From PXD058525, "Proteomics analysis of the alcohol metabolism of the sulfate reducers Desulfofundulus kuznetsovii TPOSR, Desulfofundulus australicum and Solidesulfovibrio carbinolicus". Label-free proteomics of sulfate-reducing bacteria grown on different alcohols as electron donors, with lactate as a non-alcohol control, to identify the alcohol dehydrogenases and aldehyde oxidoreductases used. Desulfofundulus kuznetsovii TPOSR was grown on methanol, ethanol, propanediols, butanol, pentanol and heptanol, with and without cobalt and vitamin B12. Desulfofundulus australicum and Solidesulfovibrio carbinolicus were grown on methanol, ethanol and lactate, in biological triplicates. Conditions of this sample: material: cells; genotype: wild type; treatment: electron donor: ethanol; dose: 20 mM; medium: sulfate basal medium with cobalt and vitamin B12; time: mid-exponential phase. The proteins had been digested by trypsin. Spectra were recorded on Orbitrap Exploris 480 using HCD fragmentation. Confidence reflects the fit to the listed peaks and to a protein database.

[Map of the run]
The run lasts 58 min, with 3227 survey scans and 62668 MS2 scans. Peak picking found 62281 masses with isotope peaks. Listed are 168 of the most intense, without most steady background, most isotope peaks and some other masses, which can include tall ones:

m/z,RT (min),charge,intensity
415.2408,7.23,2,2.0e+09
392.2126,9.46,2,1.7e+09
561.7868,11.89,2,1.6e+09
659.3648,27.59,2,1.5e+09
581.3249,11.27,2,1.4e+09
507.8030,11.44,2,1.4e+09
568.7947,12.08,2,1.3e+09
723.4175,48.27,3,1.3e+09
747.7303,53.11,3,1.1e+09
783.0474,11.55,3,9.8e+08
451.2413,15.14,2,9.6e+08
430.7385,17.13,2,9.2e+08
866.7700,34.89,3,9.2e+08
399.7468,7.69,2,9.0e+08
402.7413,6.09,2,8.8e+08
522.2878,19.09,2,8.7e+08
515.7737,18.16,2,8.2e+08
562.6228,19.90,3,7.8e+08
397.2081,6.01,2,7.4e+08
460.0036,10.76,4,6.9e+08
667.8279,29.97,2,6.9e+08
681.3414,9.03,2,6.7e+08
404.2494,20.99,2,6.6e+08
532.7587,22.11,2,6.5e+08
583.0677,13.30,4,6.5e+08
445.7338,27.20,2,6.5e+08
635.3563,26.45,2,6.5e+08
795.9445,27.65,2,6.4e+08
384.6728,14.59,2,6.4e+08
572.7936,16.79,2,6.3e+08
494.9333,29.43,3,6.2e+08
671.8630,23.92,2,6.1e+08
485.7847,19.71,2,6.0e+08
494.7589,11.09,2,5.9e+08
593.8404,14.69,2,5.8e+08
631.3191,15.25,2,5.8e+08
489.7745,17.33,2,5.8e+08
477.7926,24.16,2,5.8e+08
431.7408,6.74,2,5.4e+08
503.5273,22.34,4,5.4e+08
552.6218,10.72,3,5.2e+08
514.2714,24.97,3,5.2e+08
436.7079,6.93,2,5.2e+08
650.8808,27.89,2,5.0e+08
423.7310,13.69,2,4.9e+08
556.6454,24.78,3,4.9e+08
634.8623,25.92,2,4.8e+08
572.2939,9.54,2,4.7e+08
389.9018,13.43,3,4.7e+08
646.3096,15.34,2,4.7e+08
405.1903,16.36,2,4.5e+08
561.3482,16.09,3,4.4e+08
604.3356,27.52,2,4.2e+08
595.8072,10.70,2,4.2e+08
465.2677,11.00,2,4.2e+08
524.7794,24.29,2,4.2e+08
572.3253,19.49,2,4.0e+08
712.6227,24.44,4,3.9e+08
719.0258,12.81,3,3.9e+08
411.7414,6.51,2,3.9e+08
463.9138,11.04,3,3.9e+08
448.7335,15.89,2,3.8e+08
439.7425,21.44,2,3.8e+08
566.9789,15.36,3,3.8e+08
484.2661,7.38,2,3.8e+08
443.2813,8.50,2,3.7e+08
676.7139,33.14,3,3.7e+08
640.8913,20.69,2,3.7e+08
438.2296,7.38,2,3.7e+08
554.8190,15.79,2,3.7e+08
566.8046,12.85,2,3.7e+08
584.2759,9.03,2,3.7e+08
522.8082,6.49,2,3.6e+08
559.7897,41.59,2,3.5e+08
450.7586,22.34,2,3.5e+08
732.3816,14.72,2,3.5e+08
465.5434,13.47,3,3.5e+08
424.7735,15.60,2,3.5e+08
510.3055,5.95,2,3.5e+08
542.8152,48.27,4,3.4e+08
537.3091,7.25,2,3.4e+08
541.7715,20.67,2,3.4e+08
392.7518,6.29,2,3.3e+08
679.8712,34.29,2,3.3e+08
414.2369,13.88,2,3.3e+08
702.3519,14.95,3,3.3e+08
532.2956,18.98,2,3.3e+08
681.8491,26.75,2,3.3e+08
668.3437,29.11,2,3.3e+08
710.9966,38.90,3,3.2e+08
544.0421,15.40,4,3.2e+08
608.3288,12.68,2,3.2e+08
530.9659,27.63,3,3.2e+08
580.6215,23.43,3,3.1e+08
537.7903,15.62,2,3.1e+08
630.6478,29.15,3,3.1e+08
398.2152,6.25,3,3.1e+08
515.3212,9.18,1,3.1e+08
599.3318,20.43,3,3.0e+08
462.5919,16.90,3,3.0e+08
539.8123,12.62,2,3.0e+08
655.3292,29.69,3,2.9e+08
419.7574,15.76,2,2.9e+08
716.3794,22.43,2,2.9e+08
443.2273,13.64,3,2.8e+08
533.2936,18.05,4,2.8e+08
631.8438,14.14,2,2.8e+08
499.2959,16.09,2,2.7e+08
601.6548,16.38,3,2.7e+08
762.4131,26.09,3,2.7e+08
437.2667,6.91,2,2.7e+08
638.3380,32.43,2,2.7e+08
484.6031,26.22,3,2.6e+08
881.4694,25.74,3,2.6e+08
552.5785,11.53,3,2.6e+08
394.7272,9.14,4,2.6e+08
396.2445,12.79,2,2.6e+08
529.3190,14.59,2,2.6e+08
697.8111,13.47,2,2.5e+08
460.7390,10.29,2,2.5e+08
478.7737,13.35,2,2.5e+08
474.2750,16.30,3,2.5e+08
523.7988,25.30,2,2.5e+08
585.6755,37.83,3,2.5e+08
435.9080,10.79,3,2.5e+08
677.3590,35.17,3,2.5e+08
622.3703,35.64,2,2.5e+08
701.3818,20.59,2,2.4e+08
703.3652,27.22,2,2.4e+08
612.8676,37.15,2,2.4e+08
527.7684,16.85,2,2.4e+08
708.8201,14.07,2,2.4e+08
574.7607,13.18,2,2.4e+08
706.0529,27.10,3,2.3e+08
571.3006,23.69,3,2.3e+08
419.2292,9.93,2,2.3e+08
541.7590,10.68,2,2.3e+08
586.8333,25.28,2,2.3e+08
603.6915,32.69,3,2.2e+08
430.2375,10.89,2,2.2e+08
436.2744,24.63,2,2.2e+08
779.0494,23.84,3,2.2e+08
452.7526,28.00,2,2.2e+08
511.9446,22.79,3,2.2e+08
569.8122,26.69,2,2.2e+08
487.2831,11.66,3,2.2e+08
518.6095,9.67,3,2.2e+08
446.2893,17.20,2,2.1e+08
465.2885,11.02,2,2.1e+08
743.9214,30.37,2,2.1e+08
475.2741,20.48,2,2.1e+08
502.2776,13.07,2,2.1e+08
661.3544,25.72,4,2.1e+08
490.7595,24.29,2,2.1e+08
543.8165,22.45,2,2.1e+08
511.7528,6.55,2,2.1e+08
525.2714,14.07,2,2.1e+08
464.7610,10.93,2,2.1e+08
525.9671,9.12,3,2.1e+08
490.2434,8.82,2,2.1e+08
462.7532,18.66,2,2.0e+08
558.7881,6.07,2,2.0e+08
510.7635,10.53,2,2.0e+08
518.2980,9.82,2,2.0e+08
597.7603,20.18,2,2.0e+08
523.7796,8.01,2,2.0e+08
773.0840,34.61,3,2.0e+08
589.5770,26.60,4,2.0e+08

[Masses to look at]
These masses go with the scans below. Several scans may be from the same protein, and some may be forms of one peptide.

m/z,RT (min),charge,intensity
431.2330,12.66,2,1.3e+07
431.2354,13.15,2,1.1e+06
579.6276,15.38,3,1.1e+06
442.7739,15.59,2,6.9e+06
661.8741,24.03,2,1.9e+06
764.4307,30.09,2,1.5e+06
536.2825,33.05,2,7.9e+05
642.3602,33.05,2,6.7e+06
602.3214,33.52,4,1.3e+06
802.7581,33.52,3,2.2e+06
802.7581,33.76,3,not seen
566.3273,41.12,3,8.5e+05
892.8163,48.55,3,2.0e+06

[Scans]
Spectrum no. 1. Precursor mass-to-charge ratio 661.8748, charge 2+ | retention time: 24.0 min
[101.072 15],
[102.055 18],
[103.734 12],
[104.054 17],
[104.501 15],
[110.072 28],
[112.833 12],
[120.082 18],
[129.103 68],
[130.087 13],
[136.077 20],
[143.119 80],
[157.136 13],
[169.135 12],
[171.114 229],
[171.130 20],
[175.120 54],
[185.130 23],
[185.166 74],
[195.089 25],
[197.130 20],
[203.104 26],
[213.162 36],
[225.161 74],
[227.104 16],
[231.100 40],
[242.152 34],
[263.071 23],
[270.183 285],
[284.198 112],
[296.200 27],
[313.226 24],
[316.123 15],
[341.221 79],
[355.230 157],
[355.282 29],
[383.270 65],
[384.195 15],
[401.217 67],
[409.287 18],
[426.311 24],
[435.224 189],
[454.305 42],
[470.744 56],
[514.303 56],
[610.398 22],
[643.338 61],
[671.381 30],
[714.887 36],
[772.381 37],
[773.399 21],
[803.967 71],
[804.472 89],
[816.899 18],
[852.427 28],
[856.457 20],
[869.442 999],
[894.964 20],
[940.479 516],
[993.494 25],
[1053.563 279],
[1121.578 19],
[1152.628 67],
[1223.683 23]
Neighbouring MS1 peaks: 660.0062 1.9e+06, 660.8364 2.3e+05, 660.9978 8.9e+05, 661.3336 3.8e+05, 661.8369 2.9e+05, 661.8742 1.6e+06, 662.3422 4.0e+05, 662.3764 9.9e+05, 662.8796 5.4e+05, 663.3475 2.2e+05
Identified fragments: 175.120 y1 +R, 401.217 y3 +PE, 514.303 y4 +L, 643.338 y5 +E, 772.381 y6 +E, 869.442 y7 +P, 435.224 y7++, 940.479 y8 +A, 470.744 y8++, 1053.563 y9 +I, 1152.628 y10 +V, 1223.683 y11 +A, 171.114 b2 +VA, 270.183 b3 +V, 383.270 b4 +I, 454.305 b5 +A, 384.195 y3-NH3, 143.119 a2, 426.311 a5, 157.136 int IA-CO, 185.130 int IA, 185.166 int VI-CO, 213.162 int VI, 227.104 int PE, 284.198 int AVI, 102.055 Imm-E
Peptide: VAVIAPEELPER (almost certain)
Protein: LUD domain-containing protein (C3Y92_12610, A0A4P6HLK6, Solidesulfovibrio carbinolicus)

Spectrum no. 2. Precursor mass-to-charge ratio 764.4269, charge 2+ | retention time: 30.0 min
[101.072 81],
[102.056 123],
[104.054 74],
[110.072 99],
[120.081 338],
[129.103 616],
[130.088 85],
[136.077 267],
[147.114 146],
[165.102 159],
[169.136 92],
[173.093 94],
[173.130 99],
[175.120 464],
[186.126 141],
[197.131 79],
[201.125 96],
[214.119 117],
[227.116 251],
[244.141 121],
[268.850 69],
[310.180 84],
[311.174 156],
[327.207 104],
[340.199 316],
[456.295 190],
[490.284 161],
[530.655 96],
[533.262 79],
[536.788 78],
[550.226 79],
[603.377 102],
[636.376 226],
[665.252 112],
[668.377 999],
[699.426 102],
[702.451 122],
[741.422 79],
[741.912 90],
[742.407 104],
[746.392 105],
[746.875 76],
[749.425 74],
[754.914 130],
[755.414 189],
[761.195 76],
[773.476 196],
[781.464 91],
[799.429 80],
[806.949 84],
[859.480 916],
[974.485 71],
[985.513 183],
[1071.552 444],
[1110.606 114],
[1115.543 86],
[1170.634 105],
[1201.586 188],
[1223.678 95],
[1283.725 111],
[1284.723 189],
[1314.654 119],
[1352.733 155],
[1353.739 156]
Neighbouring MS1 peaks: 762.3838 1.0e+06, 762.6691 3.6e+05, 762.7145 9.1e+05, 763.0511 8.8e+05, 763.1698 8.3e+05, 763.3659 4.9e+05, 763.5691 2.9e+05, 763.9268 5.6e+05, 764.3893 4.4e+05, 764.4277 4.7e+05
Identified fragments: 175.120 y1 +R, 746.392 y6, 859.480 y7 +L, 974.485 y8 +D, 1071.552 y9 +P, 1170.634 y10 +V, 1283.725 y11 +L, 244.141 b2 +SR, 456.295 b4 +LV, 668.377 b6 +PD, 781.464 b7 +L, 490.284 b9++ +PT, 1110.606 b10 +M, 1223.678 b11 +L, 1352.733 b12 +E, 227.116 b2-NH3, 340.199 b3-NH3, 754.914 prec-H2O++, 755.414 prec-NH3++, 169.136 int VP-CO, 197.131 int VP, 102.056 Imm-E, 104.054 Imm-M, 1284.723 y11 isotope, 1353.739 b12 isotope
Peptide: SRLVPDLPTMLER with an M+1 precursor (almost certain)
Protein: LUD domain-containing protein (C3Y92_12610, A0A4P6HLK6, Solidesulfovibrio carbinolicus)

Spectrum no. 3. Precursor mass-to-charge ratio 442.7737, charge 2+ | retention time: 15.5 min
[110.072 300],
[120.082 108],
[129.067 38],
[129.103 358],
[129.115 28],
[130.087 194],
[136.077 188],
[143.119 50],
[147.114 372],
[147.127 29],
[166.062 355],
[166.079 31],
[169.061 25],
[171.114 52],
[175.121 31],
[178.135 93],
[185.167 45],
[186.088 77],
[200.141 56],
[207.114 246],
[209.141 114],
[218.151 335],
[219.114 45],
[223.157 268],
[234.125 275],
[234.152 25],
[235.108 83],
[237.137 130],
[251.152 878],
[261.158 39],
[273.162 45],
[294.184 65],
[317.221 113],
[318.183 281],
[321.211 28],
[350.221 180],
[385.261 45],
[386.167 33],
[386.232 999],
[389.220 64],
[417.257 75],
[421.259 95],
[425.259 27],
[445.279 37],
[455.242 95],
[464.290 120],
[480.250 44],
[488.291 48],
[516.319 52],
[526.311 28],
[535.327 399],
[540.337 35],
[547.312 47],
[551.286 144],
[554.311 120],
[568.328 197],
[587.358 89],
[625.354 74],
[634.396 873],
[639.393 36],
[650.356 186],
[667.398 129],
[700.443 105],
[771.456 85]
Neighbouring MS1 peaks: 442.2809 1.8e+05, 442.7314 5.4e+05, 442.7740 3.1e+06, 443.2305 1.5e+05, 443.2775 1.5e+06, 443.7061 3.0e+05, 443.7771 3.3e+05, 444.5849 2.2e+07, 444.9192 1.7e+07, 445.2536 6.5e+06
Identified fragments: 147.114 y1 +K, 218.151 y2 +A, 317.221 y3 +V, 464.290 y4 +F, 535.327 y5 +A, 634.396 y6 +V, 771.456 y7 +H, 386.232 y7++, 251.152 b2 +LH, 350.221 b3 +V, 421.259 b4 +A, 568.328 b5 +F, 667.398 b6 +V, 129.103 y1-H2O, 130.087 y1-NH3, 200.141 y2-H2O, 223.157 a2, 540.337 a5, 143.119 int VA-CO, 171.114 int VA, 209.141 int HV-CO, 219.114 int AF, 237.137 int HV, 318.183 int VAF, 389.220 int AFVA, 455.242 int HVAF, 110.072 Imm-H, 120.082 Imm-F
Peptide: LHVAFVAK (almost certain)
Protein: LUD domain-containing protein (C3Y92_12610, A0A4P6HLK6, Solidesulfovibrio carbinolicus)

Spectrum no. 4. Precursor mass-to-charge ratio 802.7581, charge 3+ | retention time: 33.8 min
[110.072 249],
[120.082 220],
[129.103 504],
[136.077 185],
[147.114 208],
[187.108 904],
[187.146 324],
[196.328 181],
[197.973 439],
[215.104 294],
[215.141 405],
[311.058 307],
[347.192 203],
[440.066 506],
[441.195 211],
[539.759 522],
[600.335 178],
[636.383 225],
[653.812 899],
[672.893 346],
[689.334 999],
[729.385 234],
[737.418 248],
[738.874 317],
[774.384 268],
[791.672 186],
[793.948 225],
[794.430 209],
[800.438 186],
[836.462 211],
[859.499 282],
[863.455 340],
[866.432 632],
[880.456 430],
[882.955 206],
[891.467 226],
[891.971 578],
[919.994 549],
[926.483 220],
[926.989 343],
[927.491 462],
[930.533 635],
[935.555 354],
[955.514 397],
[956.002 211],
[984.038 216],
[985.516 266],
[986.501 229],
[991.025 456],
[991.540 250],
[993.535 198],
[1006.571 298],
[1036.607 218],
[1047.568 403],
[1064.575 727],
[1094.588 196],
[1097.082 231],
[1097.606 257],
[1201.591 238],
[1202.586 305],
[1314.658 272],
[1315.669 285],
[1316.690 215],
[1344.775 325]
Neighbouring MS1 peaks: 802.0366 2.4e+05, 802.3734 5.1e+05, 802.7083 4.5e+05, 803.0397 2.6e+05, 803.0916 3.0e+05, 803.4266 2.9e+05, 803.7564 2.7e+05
Identified fragments: 147.114 y1 +K, 347.192 y3 +EA, 859.499 y9, 930.533 y10 +A, 729.385 b6, 866.432 b7 +H, 539.759 b9++ +PD, 653.812 b11++ +LD, 689.334 b12++ +A, 738.874 b13++ +V, 774.384 b14++ +A, 129.103 y1-H2O, 986.501 b19-NH3++, 110.072 Imm-H
Peptide: TAVRWDHPDLDAVAAASVLAEAK (highly likely)
Protein: LUD domain-containing protein (C3Y92_12610, A0A4P6HLK6, Solidesulfovibrio carbinolicus)

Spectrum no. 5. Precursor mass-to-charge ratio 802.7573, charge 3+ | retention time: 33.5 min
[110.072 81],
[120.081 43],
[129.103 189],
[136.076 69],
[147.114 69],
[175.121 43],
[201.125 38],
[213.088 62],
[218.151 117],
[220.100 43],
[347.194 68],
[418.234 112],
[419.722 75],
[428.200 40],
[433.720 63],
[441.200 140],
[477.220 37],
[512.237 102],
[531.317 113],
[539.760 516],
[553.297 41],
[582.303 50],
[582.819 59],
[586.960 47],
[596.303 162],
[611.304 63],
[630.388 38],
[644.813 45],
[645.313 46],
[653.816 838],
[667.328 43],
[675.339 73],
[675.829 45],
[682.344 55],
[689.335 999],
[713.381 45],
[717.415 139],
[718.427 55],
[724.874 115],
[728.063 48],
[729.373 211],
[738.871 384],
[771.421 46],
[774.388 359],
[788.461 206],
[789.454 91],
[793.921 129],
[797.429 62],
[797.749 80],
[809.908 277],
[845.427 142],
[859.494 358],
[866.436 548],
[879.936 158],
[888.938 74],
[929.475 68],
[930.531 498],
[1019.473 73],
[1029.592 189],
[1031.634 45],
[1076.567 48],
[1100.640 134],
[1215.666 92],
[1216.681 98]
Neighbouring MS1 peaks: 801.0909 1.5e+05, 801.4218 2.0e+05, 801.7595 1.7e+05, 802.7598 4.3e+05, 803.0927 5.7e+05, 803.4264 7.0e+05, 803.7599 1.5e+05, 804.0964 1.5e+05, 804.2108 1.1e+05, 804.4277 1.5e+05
The same precursor as scan 4 and at about the same time. Shared peaks include that scan's b11++, b12++, b13++, b14++, y1, y3, y9 and y10.
Identified fragments: 147.114 y1 +K, 218.151 y2 +A, 347.194 y3 +E, 418.234 y4 +A, 531.317 y5 +L, 630.388 y6 +V, 717.415 y7 +S, 788.461 y8 +A, 859.494 y9 +A, 930.531 y10 +A, 1029.592 y11 +V, 1100.640 y12 +A, 1215.666 y13 +D, 729.373 b6, 866.436 b7 +H, 433.720 b7++, 539.760 b9++ +PD, 596.303 b10++ +L, 653.816 b11++ +D, 689.335 b12++ +A, 738.871 b13++ +V, 774.388 b14++ +A, 809.908 b15++ +A, 845.427 b16++ +A, 888.938 b17++ +S, 129.103 y1-H2O, 201.125 y2-NH3, 713.381 y15-H2O++, 644.813 b11-H2O++, 879.936 b17-H2O++, 929.475 b18-H2O++, 213.088 int PD, 441.200 int PDLD, 512.237 int PDLDA, 611.304 int PDLDAV, 110.072 Imm-H, 645.313 b11-H2O++ isotope
Peptide: TAVRWDHPDLDAVAAASVLAEAK (almost certain)
Protein: LUD domain-containing protein (C3Y92_12610, A0A4P6HLK6, Solidesulfovibrio carbinolicus)

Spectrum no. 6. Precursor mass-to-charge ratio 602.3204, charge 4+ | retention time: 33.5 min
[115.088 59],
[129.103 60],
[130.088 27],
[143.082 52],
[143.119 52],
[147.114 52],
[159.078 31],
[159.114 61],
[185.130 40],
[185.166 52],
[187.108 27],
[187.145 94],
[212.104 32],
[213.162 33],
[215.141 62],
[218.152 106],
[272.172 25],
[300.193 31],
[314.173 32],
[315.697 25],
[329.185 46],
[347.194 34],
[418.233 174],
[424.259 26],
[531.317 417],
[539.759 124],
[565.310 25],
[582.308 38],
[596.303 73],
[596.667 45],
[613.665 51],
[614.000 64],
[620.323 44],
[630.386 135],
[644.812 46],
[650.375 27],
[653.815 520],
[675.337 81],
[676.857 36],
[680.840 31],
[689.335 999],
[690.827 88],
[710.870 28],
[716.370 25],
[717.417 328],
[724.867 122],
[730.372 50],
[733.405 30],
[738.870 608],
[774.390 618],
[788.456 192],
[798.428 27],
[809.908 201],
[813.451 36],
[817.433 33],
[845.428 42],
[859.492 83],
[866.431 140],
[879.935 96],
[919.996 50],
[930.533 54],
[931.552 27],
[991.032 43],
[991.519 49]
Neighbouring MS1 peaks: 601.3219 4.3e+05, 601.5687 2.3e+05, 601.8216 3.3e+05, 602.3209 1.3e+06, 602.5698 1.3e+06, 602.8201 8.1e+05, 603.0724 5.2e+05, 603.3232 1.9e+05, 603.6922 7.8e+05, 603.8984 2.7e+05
The same neutral mass as scan 4, at another charge and at about the same time. Shared peaks include that scan's b11++, b12++, b13++, b14++, y1, y3, y9 and y10.
Identified fragments: 147.114 y1 +K, 218.152 y2 +A, 347.194 y3 +E, 418.233 y4 +A, 531.317 y5 +L, 630.386 y6 +V, 315.697 y6++, 717.417 y7 +S, 788.456 y8 +A, 859.492 y9 +A, 930.533 y10 +A, 866.431 b7, 539.759 b9++ +PD, 596.303 b10++ +L, 653.815 b11++ +D, 689.335 b12++ +A, 738.870 b13++ +V, 774.390 b14++ +A, 809.908 b15++ +A, 845.428 b16++ +A, 730.372 b21+++, 129.103 y1-H2O, 130.088 y1-NH3, 329.185 y3-H2O, 644.812 b11-H2O++, 879.935 b17-H2O++, 115.088 int AA-CO, 143.082 int AA, 159.078 int AS, 159.114 int SV-CO, 185.130 int LA, 185.166 int VL-CO, 187.108 int SV, 213.162 int VL, 300.193 int SVL, 314.173 int LAE
Peptide: TAVRWDHPDLDAVAAASVLAEAK (almost certain)
Protein: LUD domain-containing protein (C3Y92_12610, A0A4P6HLK6, Solidesulfovibrio carbinolicus)

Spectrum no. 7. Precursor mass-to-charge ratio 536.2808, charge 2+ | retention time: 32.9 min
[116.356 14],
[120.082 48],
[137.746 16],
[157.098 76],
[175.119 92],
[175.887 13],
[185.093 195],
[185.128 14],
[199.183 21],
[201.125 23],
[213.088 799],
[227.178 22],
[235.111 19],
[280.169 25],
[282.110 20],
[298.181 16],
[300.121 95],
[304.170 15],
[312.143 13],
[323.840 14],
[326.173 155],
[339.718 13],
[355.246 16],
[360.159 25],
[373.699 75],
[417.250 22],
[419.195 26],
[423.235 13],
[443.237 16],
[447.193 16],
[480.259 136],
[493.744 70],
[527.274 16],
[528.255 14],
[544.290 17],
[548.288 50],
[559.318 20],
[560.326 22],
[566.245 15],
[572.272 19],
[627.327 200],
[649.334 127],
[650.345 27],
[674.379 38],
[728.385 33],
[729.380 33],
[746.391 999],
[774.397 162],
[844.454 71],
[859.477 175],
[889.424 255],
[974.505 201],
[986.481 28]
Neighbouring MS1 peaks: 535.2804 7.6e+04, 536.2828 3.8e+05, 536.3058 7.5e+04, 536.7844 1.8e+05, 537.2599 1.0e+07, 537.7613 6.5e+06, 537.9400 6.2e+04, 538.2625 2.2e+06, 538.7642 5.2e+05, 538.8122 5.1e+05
Identified fragments: 175.119 y1 +R, 417.250 y3 +LE, 548.288 y4 +M, 649.334 y5 +T, 746.391 y6 +P, 373.699 y6++, 859.477 y7 +L, 974.505 y8 +D, 213.088 b2 +PD, 326.173 b3 +L, 728.385 y6-H2O, 185.093 a2, 298.181 a3, 527.274 prec-H2O++, 443.237 int LPTM
Peptide: PDLPTMLER (almost certain)
Protein: LUD domain-containing protein (C3Y92_12610, A0A4P6HLK6, Solidesulfovibrio carbinolicus)

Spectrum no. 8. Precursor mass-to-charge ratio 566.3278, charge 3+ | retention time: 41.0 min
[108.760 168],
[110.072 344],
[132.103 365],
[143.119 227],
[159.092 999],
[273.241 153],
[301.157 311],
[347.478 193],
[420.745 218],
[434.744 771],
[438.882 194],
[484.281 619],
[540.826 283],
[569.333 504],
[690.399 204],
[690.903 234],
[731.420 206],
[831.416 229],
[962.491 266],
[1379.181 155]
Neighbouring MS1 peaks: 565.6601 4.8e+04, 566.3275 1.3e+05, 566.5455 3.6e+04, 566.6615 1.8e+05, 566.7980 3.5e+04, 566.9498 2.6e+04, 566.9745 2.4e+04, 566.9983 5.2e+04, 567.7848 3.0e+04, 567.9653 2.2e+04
Identified fragments: 132.103 y1 +L, 731.420 b8, 434.744 b9++ +H, 484.281 b10++ +V, 540.826 b11++ +I, 569.333 b12++ +G, 690.399 b14++ +LE, 110.072 Imm-H, 159.092 Imm-W, 690.903 b14++ isotope
Peptide: GVHGPLAVHVIGLEWL (highly likely)
Protein: LUD domain-containing protein (C3Y92_12610, A0A4P6HLK6, Solidesulfovibrio carbinolicus)

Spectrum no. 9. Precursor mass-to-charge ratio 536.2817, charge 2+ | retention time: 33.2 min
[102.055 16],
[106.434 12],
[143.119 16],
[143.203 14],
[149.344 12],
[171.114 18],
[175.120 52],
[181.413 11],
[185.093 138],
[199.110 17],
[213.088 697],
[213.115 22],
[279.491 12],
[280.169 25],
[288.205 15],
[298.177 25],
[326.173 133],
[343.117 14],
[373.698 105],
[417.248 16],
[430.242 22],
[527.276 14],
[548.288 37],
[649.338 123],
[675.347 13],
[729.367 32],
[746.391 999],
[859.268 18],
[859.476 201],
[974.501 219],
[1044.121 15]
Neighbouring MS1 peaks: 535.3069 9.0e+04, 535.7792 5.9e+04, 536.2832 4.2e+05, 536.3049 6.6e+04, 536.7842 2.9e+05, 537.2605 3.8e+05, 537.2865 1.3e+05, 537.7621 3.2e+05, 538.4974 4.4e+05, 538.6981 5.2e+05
Same precursor as scan 7 and at about the same time. The peaks in common include that scan's y1, y3, y4, y5, y6, y6++, y7 and y8.
Identified fragments: 175.120 y1 +R, 417.248 y3 +LE, 548.288 y4 +M, 649.338 y5 +T, 746.391 y6 +P, 373.698 y6++, 859.476 y7 +L, 430.242 y7++, 974.501 y8 +D, 213.088 b2 +PD, 326.173 b3 +L, 729.367 y6-NH3, 185.093 a2, 298.177 a3, 527.276 prec-H2O++, 171.114 int PT-CO, 199.110 int PT, 102.055 Imm-E
Peptide: PDLPTMLER (almost certain)
Protein: LUD domain-containing protein (C3Y92_12610, A0A4P6HLK6, Solidesulfovibrio carbinolicus)

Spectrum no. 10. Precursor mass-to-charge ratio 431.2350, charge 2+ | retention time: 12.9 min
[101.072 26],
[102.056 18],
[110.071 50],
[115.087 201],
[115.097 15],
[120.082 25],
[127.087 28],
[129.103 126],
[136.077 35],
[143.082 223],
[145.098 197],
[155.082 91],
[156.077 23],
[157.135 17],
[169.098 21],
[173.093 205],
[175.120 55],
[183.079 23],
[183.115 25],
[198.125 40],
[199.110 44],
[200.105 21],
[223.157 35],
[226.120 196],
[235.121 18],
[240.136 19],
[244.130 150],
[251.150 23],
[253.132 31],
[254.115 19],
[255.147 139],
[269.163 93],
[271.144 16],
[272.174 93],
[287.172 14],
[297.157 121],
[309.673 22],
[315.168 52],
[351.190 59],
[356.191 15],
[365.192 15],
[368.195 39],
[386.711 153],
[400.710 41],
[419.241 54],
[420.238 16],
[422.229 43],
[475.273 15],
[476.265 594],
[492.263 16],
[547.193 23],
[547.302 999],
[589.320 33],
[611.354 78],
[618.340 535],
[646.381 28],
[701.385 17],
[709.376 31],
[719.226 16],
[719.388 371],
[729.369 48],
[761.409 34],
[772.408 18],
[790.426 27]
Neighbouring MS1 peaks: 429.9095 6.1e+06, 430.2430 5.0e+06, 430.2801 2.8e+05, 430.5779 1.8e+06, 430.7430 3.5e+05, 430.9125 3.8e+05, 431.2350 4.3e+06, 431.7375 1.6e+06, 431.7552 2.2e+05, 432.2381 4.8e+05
Identified fragments: 175.120 y1 +R, 272.174 y2 +P, 419.241 y3 +F, 476.265 y4 +G, 547.302 y5 +A, 618.340 y6 +A, 309.673 y6++, 719.388 y7 +T, 790.426 y8 +A, 143.082 b2 +AA, 244.130 b3 +T, 315.168 b4 +A, 255.147 y2-NH3, 351.190 y7-H2O++, 772.408 y8-H2O, 386.711 y8-H2O++, 226.120 b3-H2O, 297.157 b4-H2O, 368.195 b5-H2O, 115.087 a2, 287.172 a4, 422.229 prec-H2O++, 145.098 int AT-CO, 155.082 int AT-H2O, 173.093 int AT, 200.105 int AAG, 120.082 Imm-F
Peptide: AATAAGFPR (almost certain)
Protein: LUD domain-containing protein (C3Y92_12610, A0A4P6HLK6, Solidesulfovibrio carbinolicus)

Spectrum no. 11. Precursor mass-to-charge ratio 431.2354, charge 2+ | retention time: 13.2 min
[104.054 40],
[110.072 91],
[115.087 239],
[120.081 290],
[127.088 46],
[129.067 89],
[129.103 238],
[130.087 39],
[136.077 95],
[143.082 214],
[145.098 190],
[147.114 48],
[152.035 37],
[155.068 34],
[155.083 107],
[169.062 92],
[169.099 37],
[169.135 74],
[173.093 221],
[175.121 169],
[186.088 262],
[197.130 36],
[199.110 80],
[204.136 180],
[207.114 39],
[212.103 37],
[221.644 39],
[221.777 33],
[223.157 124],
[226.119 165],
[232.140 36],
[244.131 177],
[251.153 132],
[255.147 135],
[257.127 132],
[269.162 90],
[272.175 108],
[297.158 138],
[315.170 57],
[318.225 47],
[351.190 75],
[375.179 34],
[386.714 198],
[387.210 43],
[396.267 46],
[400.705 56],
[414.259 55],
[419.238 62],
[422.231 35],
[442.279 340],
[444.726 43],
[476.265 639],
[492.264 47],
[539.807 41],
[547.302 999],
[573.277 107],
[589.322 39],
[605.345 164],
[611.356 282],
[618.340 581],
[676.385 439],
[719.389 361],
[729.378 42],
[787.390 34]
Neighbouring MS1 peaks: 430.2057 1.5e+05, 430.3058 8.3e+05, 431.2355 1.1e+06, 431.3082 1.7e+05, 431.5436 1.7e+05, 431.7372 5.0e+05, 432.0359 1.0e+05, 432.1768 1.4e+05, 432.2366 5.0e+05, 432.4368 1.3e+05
The same precursor as scan 10 and at about the same time. Recurring here: scan 10's b4, y1, y2, y3, y4, y5, y6 and y7.
Identified fragments: 175.121 y1 +R, 272.175 y2 +P, 419.238 y3 +F, 476.265 y4 +G, 547.302 y5 +A, 618.340 y6 +A, 719.389 y7 +T, 143.082 b2 +AA, 244.131 b3 +T, 315.170 b4 +A, 255.147 y2-NH3, 351.190 y7-H2O++, 386.714 y8-H2O++, 387.210 y8-NH3++, 226.119 b3-H2O, 297.158 b4-H2O, 115.087 a2, 422.231 prec-H2O++, 129.067 int AG, 145.098 int AT-CO, 155.083 int AT-H2O, 173.093 int AT, 120.081 Imm-F
Peptide: AATAAGFPR (almost certain)
Protein: LUD domain-containing protein (C3Y92_12610, A0A4P6HLK6, Solidesulfovibrio carbinolicus)

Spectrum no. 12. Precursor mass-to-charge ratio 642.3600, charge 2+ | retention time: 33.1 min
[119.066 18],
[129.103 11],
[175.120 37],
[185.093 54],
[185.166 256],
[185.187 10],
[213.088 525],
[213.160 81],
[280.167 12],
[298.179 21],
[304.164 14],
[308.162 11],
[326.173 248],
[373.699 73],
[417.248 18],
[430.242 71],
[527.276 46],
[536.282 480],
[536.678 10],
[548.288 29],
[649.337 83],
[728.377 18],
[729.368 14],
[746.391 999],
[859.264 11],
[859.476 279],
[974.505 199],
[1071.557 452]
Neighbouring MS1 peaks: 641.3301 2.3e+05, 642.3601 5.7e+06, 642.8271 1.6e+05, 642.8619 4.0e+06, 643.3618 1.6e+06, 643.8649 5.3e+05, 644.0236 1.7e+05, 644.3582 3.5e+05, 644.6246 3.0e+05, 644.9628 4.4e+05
Against scan 9, the neutral mass is about 212.16 Da heavier. The two peak together, so the shorter may have broken off the longer in the ion source. The peaks in common include that scan's y3, y4, y5, y6, y6++, y7, y7++ and y8.
Identified fragments: 175.120 y1 +R, 304.164 y2 +E, 417.248 y3 +L, 548.288 y4 +M, 649.337 y5 +T, 746.391 y6 +P, 373.699 y6++, 859.476 y7 +L, 430.242 y7++, 974.505 y8 +D, 1071.557 y9 +P, 536.282 y9++, 213.160 b2 +LV, 728.377 y6-H2O, 729.368 y6-NH3, 527.276 y9-H2O++, 185.166 a2, 185.093 int PD-CO, 213.088 int PD, 326.173 int PDL
Peptide: LVPDLPTMLER (almost certain)
Protein: LUD domain-containing protein (C3Y92_12610, A0A4P6HLK6, Solidesulfovibrio carbinolicus)

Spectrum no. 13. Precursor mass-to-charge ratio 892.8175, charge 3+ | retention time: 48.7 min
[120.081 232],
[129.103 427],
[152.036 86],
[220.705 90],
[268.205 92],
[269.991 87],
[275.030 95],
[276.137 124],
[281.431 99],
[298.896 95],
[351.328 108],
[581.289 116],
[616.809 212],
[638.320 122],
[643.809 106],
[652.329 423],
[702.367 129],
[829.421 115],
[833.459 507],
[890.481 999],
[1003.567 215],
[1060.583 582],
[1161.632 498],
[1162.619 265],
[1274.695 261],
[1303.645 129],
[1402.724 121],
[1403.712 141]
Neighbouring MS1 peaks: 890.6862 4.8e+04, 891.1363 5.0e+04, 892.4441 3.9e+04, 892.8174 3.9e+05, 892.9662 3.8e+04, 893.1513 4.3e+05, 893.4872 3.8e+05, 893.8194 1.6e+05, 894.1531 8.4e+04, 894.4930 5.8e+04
Identified fragments: 833.459 y7, 890.481 y8 +G, 1003.567 y9 +L, 1060.583 y10 +G, 1161.632 y11 +T, 1274.695 y12 +L, 829.421 b9, 581.289 b12++ +QGF, 616.809 b13++ +A, 1303.645 b14 +A, 652.329 b14++, 1402.724 b15 +V, 643.809 b14-NH3++, 276.137 int FQ, 120.081 Imm-F
Peptide: KPGGGVADFQGFAAVLTGLGPTFELAR (highly likely)
Protein: LUD domain-containing protein (C3Y92_12610, A0A4P6HLK6, Solidesulfovibrio carbinolicus)

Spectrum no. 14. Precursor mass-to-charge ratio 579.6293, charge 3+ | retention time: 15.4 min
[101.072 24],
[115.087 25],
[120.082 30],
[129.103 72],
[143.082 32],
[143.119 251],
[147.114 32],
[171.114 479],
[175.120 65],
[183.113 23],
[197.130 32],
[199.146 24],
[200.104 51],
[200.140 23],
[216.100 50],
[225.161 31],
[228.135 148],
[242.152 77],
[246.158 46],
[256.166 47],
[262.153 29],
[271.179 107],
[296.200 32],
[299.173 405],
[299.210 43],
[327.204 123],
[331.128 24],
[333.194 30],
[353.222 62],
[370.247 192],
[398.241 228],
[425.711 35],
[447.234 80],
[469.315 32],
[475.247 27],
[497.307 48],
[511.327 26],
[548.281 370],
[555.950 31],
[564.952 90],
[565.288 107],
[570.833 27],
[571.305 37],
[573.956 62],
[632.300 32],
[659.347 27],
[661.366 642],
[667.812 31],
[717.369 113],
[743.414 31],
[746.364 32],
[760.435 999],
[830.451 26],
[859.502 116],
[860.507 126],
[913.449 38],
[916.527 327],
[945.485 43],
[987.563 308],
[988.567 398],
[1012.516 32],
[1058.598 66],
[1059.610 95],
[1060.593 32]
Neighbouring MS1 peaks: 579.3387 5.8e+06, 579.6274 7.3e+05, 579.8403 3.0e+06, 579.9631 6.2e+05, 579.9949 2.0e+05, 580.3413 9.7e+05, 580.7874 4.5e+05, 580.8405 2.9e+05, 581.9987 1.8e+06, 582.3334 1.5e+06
Identified fragments: no assignments
Peptide: no confident match
Part of the spectrum fits: VAAGVVITNASR (2+, m/z 579.34): 171.114 b2, 175.120 y1, 242.152 b3, 262.153 y2, 299.173 b4, 398.241 b5, 447.234 y4, 497.307 b6, 548.281 y5, 661.366 y6, 760.435 y7, 859.502 y8, 916.527 y9, 987.563 y10, 1058.598 y11

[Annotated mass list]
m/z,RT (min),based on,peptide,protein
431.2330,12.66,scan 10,AATAAGFPR,LUD domain-containing protein (A0A4P6HLK6)
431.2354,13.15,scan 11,AATAAGFPR,LUD domain-containing protein (A0A4P6HLK6)
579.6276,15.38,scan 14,unknown,-
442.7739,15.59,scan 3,LHVAFVAK,LUD domain-containing protein (A0A4P6HLK6)
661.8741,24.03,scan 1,VAVIAPEELPER,LUD domain-containing protein (A0A4P6HLK6)
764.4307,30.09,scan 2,SRLVPDLPTMLER with an M+1 precursor,LUD domain-containing protein (A0A4P6HLK6)
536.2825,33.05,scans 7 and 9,PDLPTMLER,LUD domain-containing protein (A0A4P6HLK6)
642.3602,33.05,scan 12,LVPDLPTMLER,LUD domain-containing protein (A0A4P6HLK6)
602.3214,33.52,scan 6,TAVRWDHPDLDAVAAASVLAEAK,LUD domain-containing protein (A0A4P6HLK6)
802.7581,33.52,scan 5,TAVRWDHPDLDAVAAASVLAEAK,LUD domain-containing protein (A0A4P6HLK6)
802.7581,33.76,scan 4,TAVRWDHPDLDAVAAASVLAEAK,LUD domain-containing protein (A0A4P6HLK6)
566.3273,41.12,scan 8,GVHGPLAVHVIGLEWL,LUD domain-containing protein (A0A4P6HLK6)
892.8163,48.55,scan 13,KPGGGVADFQGFAAVLTGLGPTFELAR,LUD domain-containing protein (A0A4P6HLK6)

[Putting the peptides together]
- Scans 1, 2, 3, 4, 5, 6, 7, 8, 9, 10, 11, 12 and 13: 9 peptides of LUD domain-containing protein (C3Y92_12610, A0A4P6HLK6, Solidesulfovibrio carbinolicus). These scans cover residues 15-23, 32-58, 78-112, 155-175 and 204-219 of its 219 residues.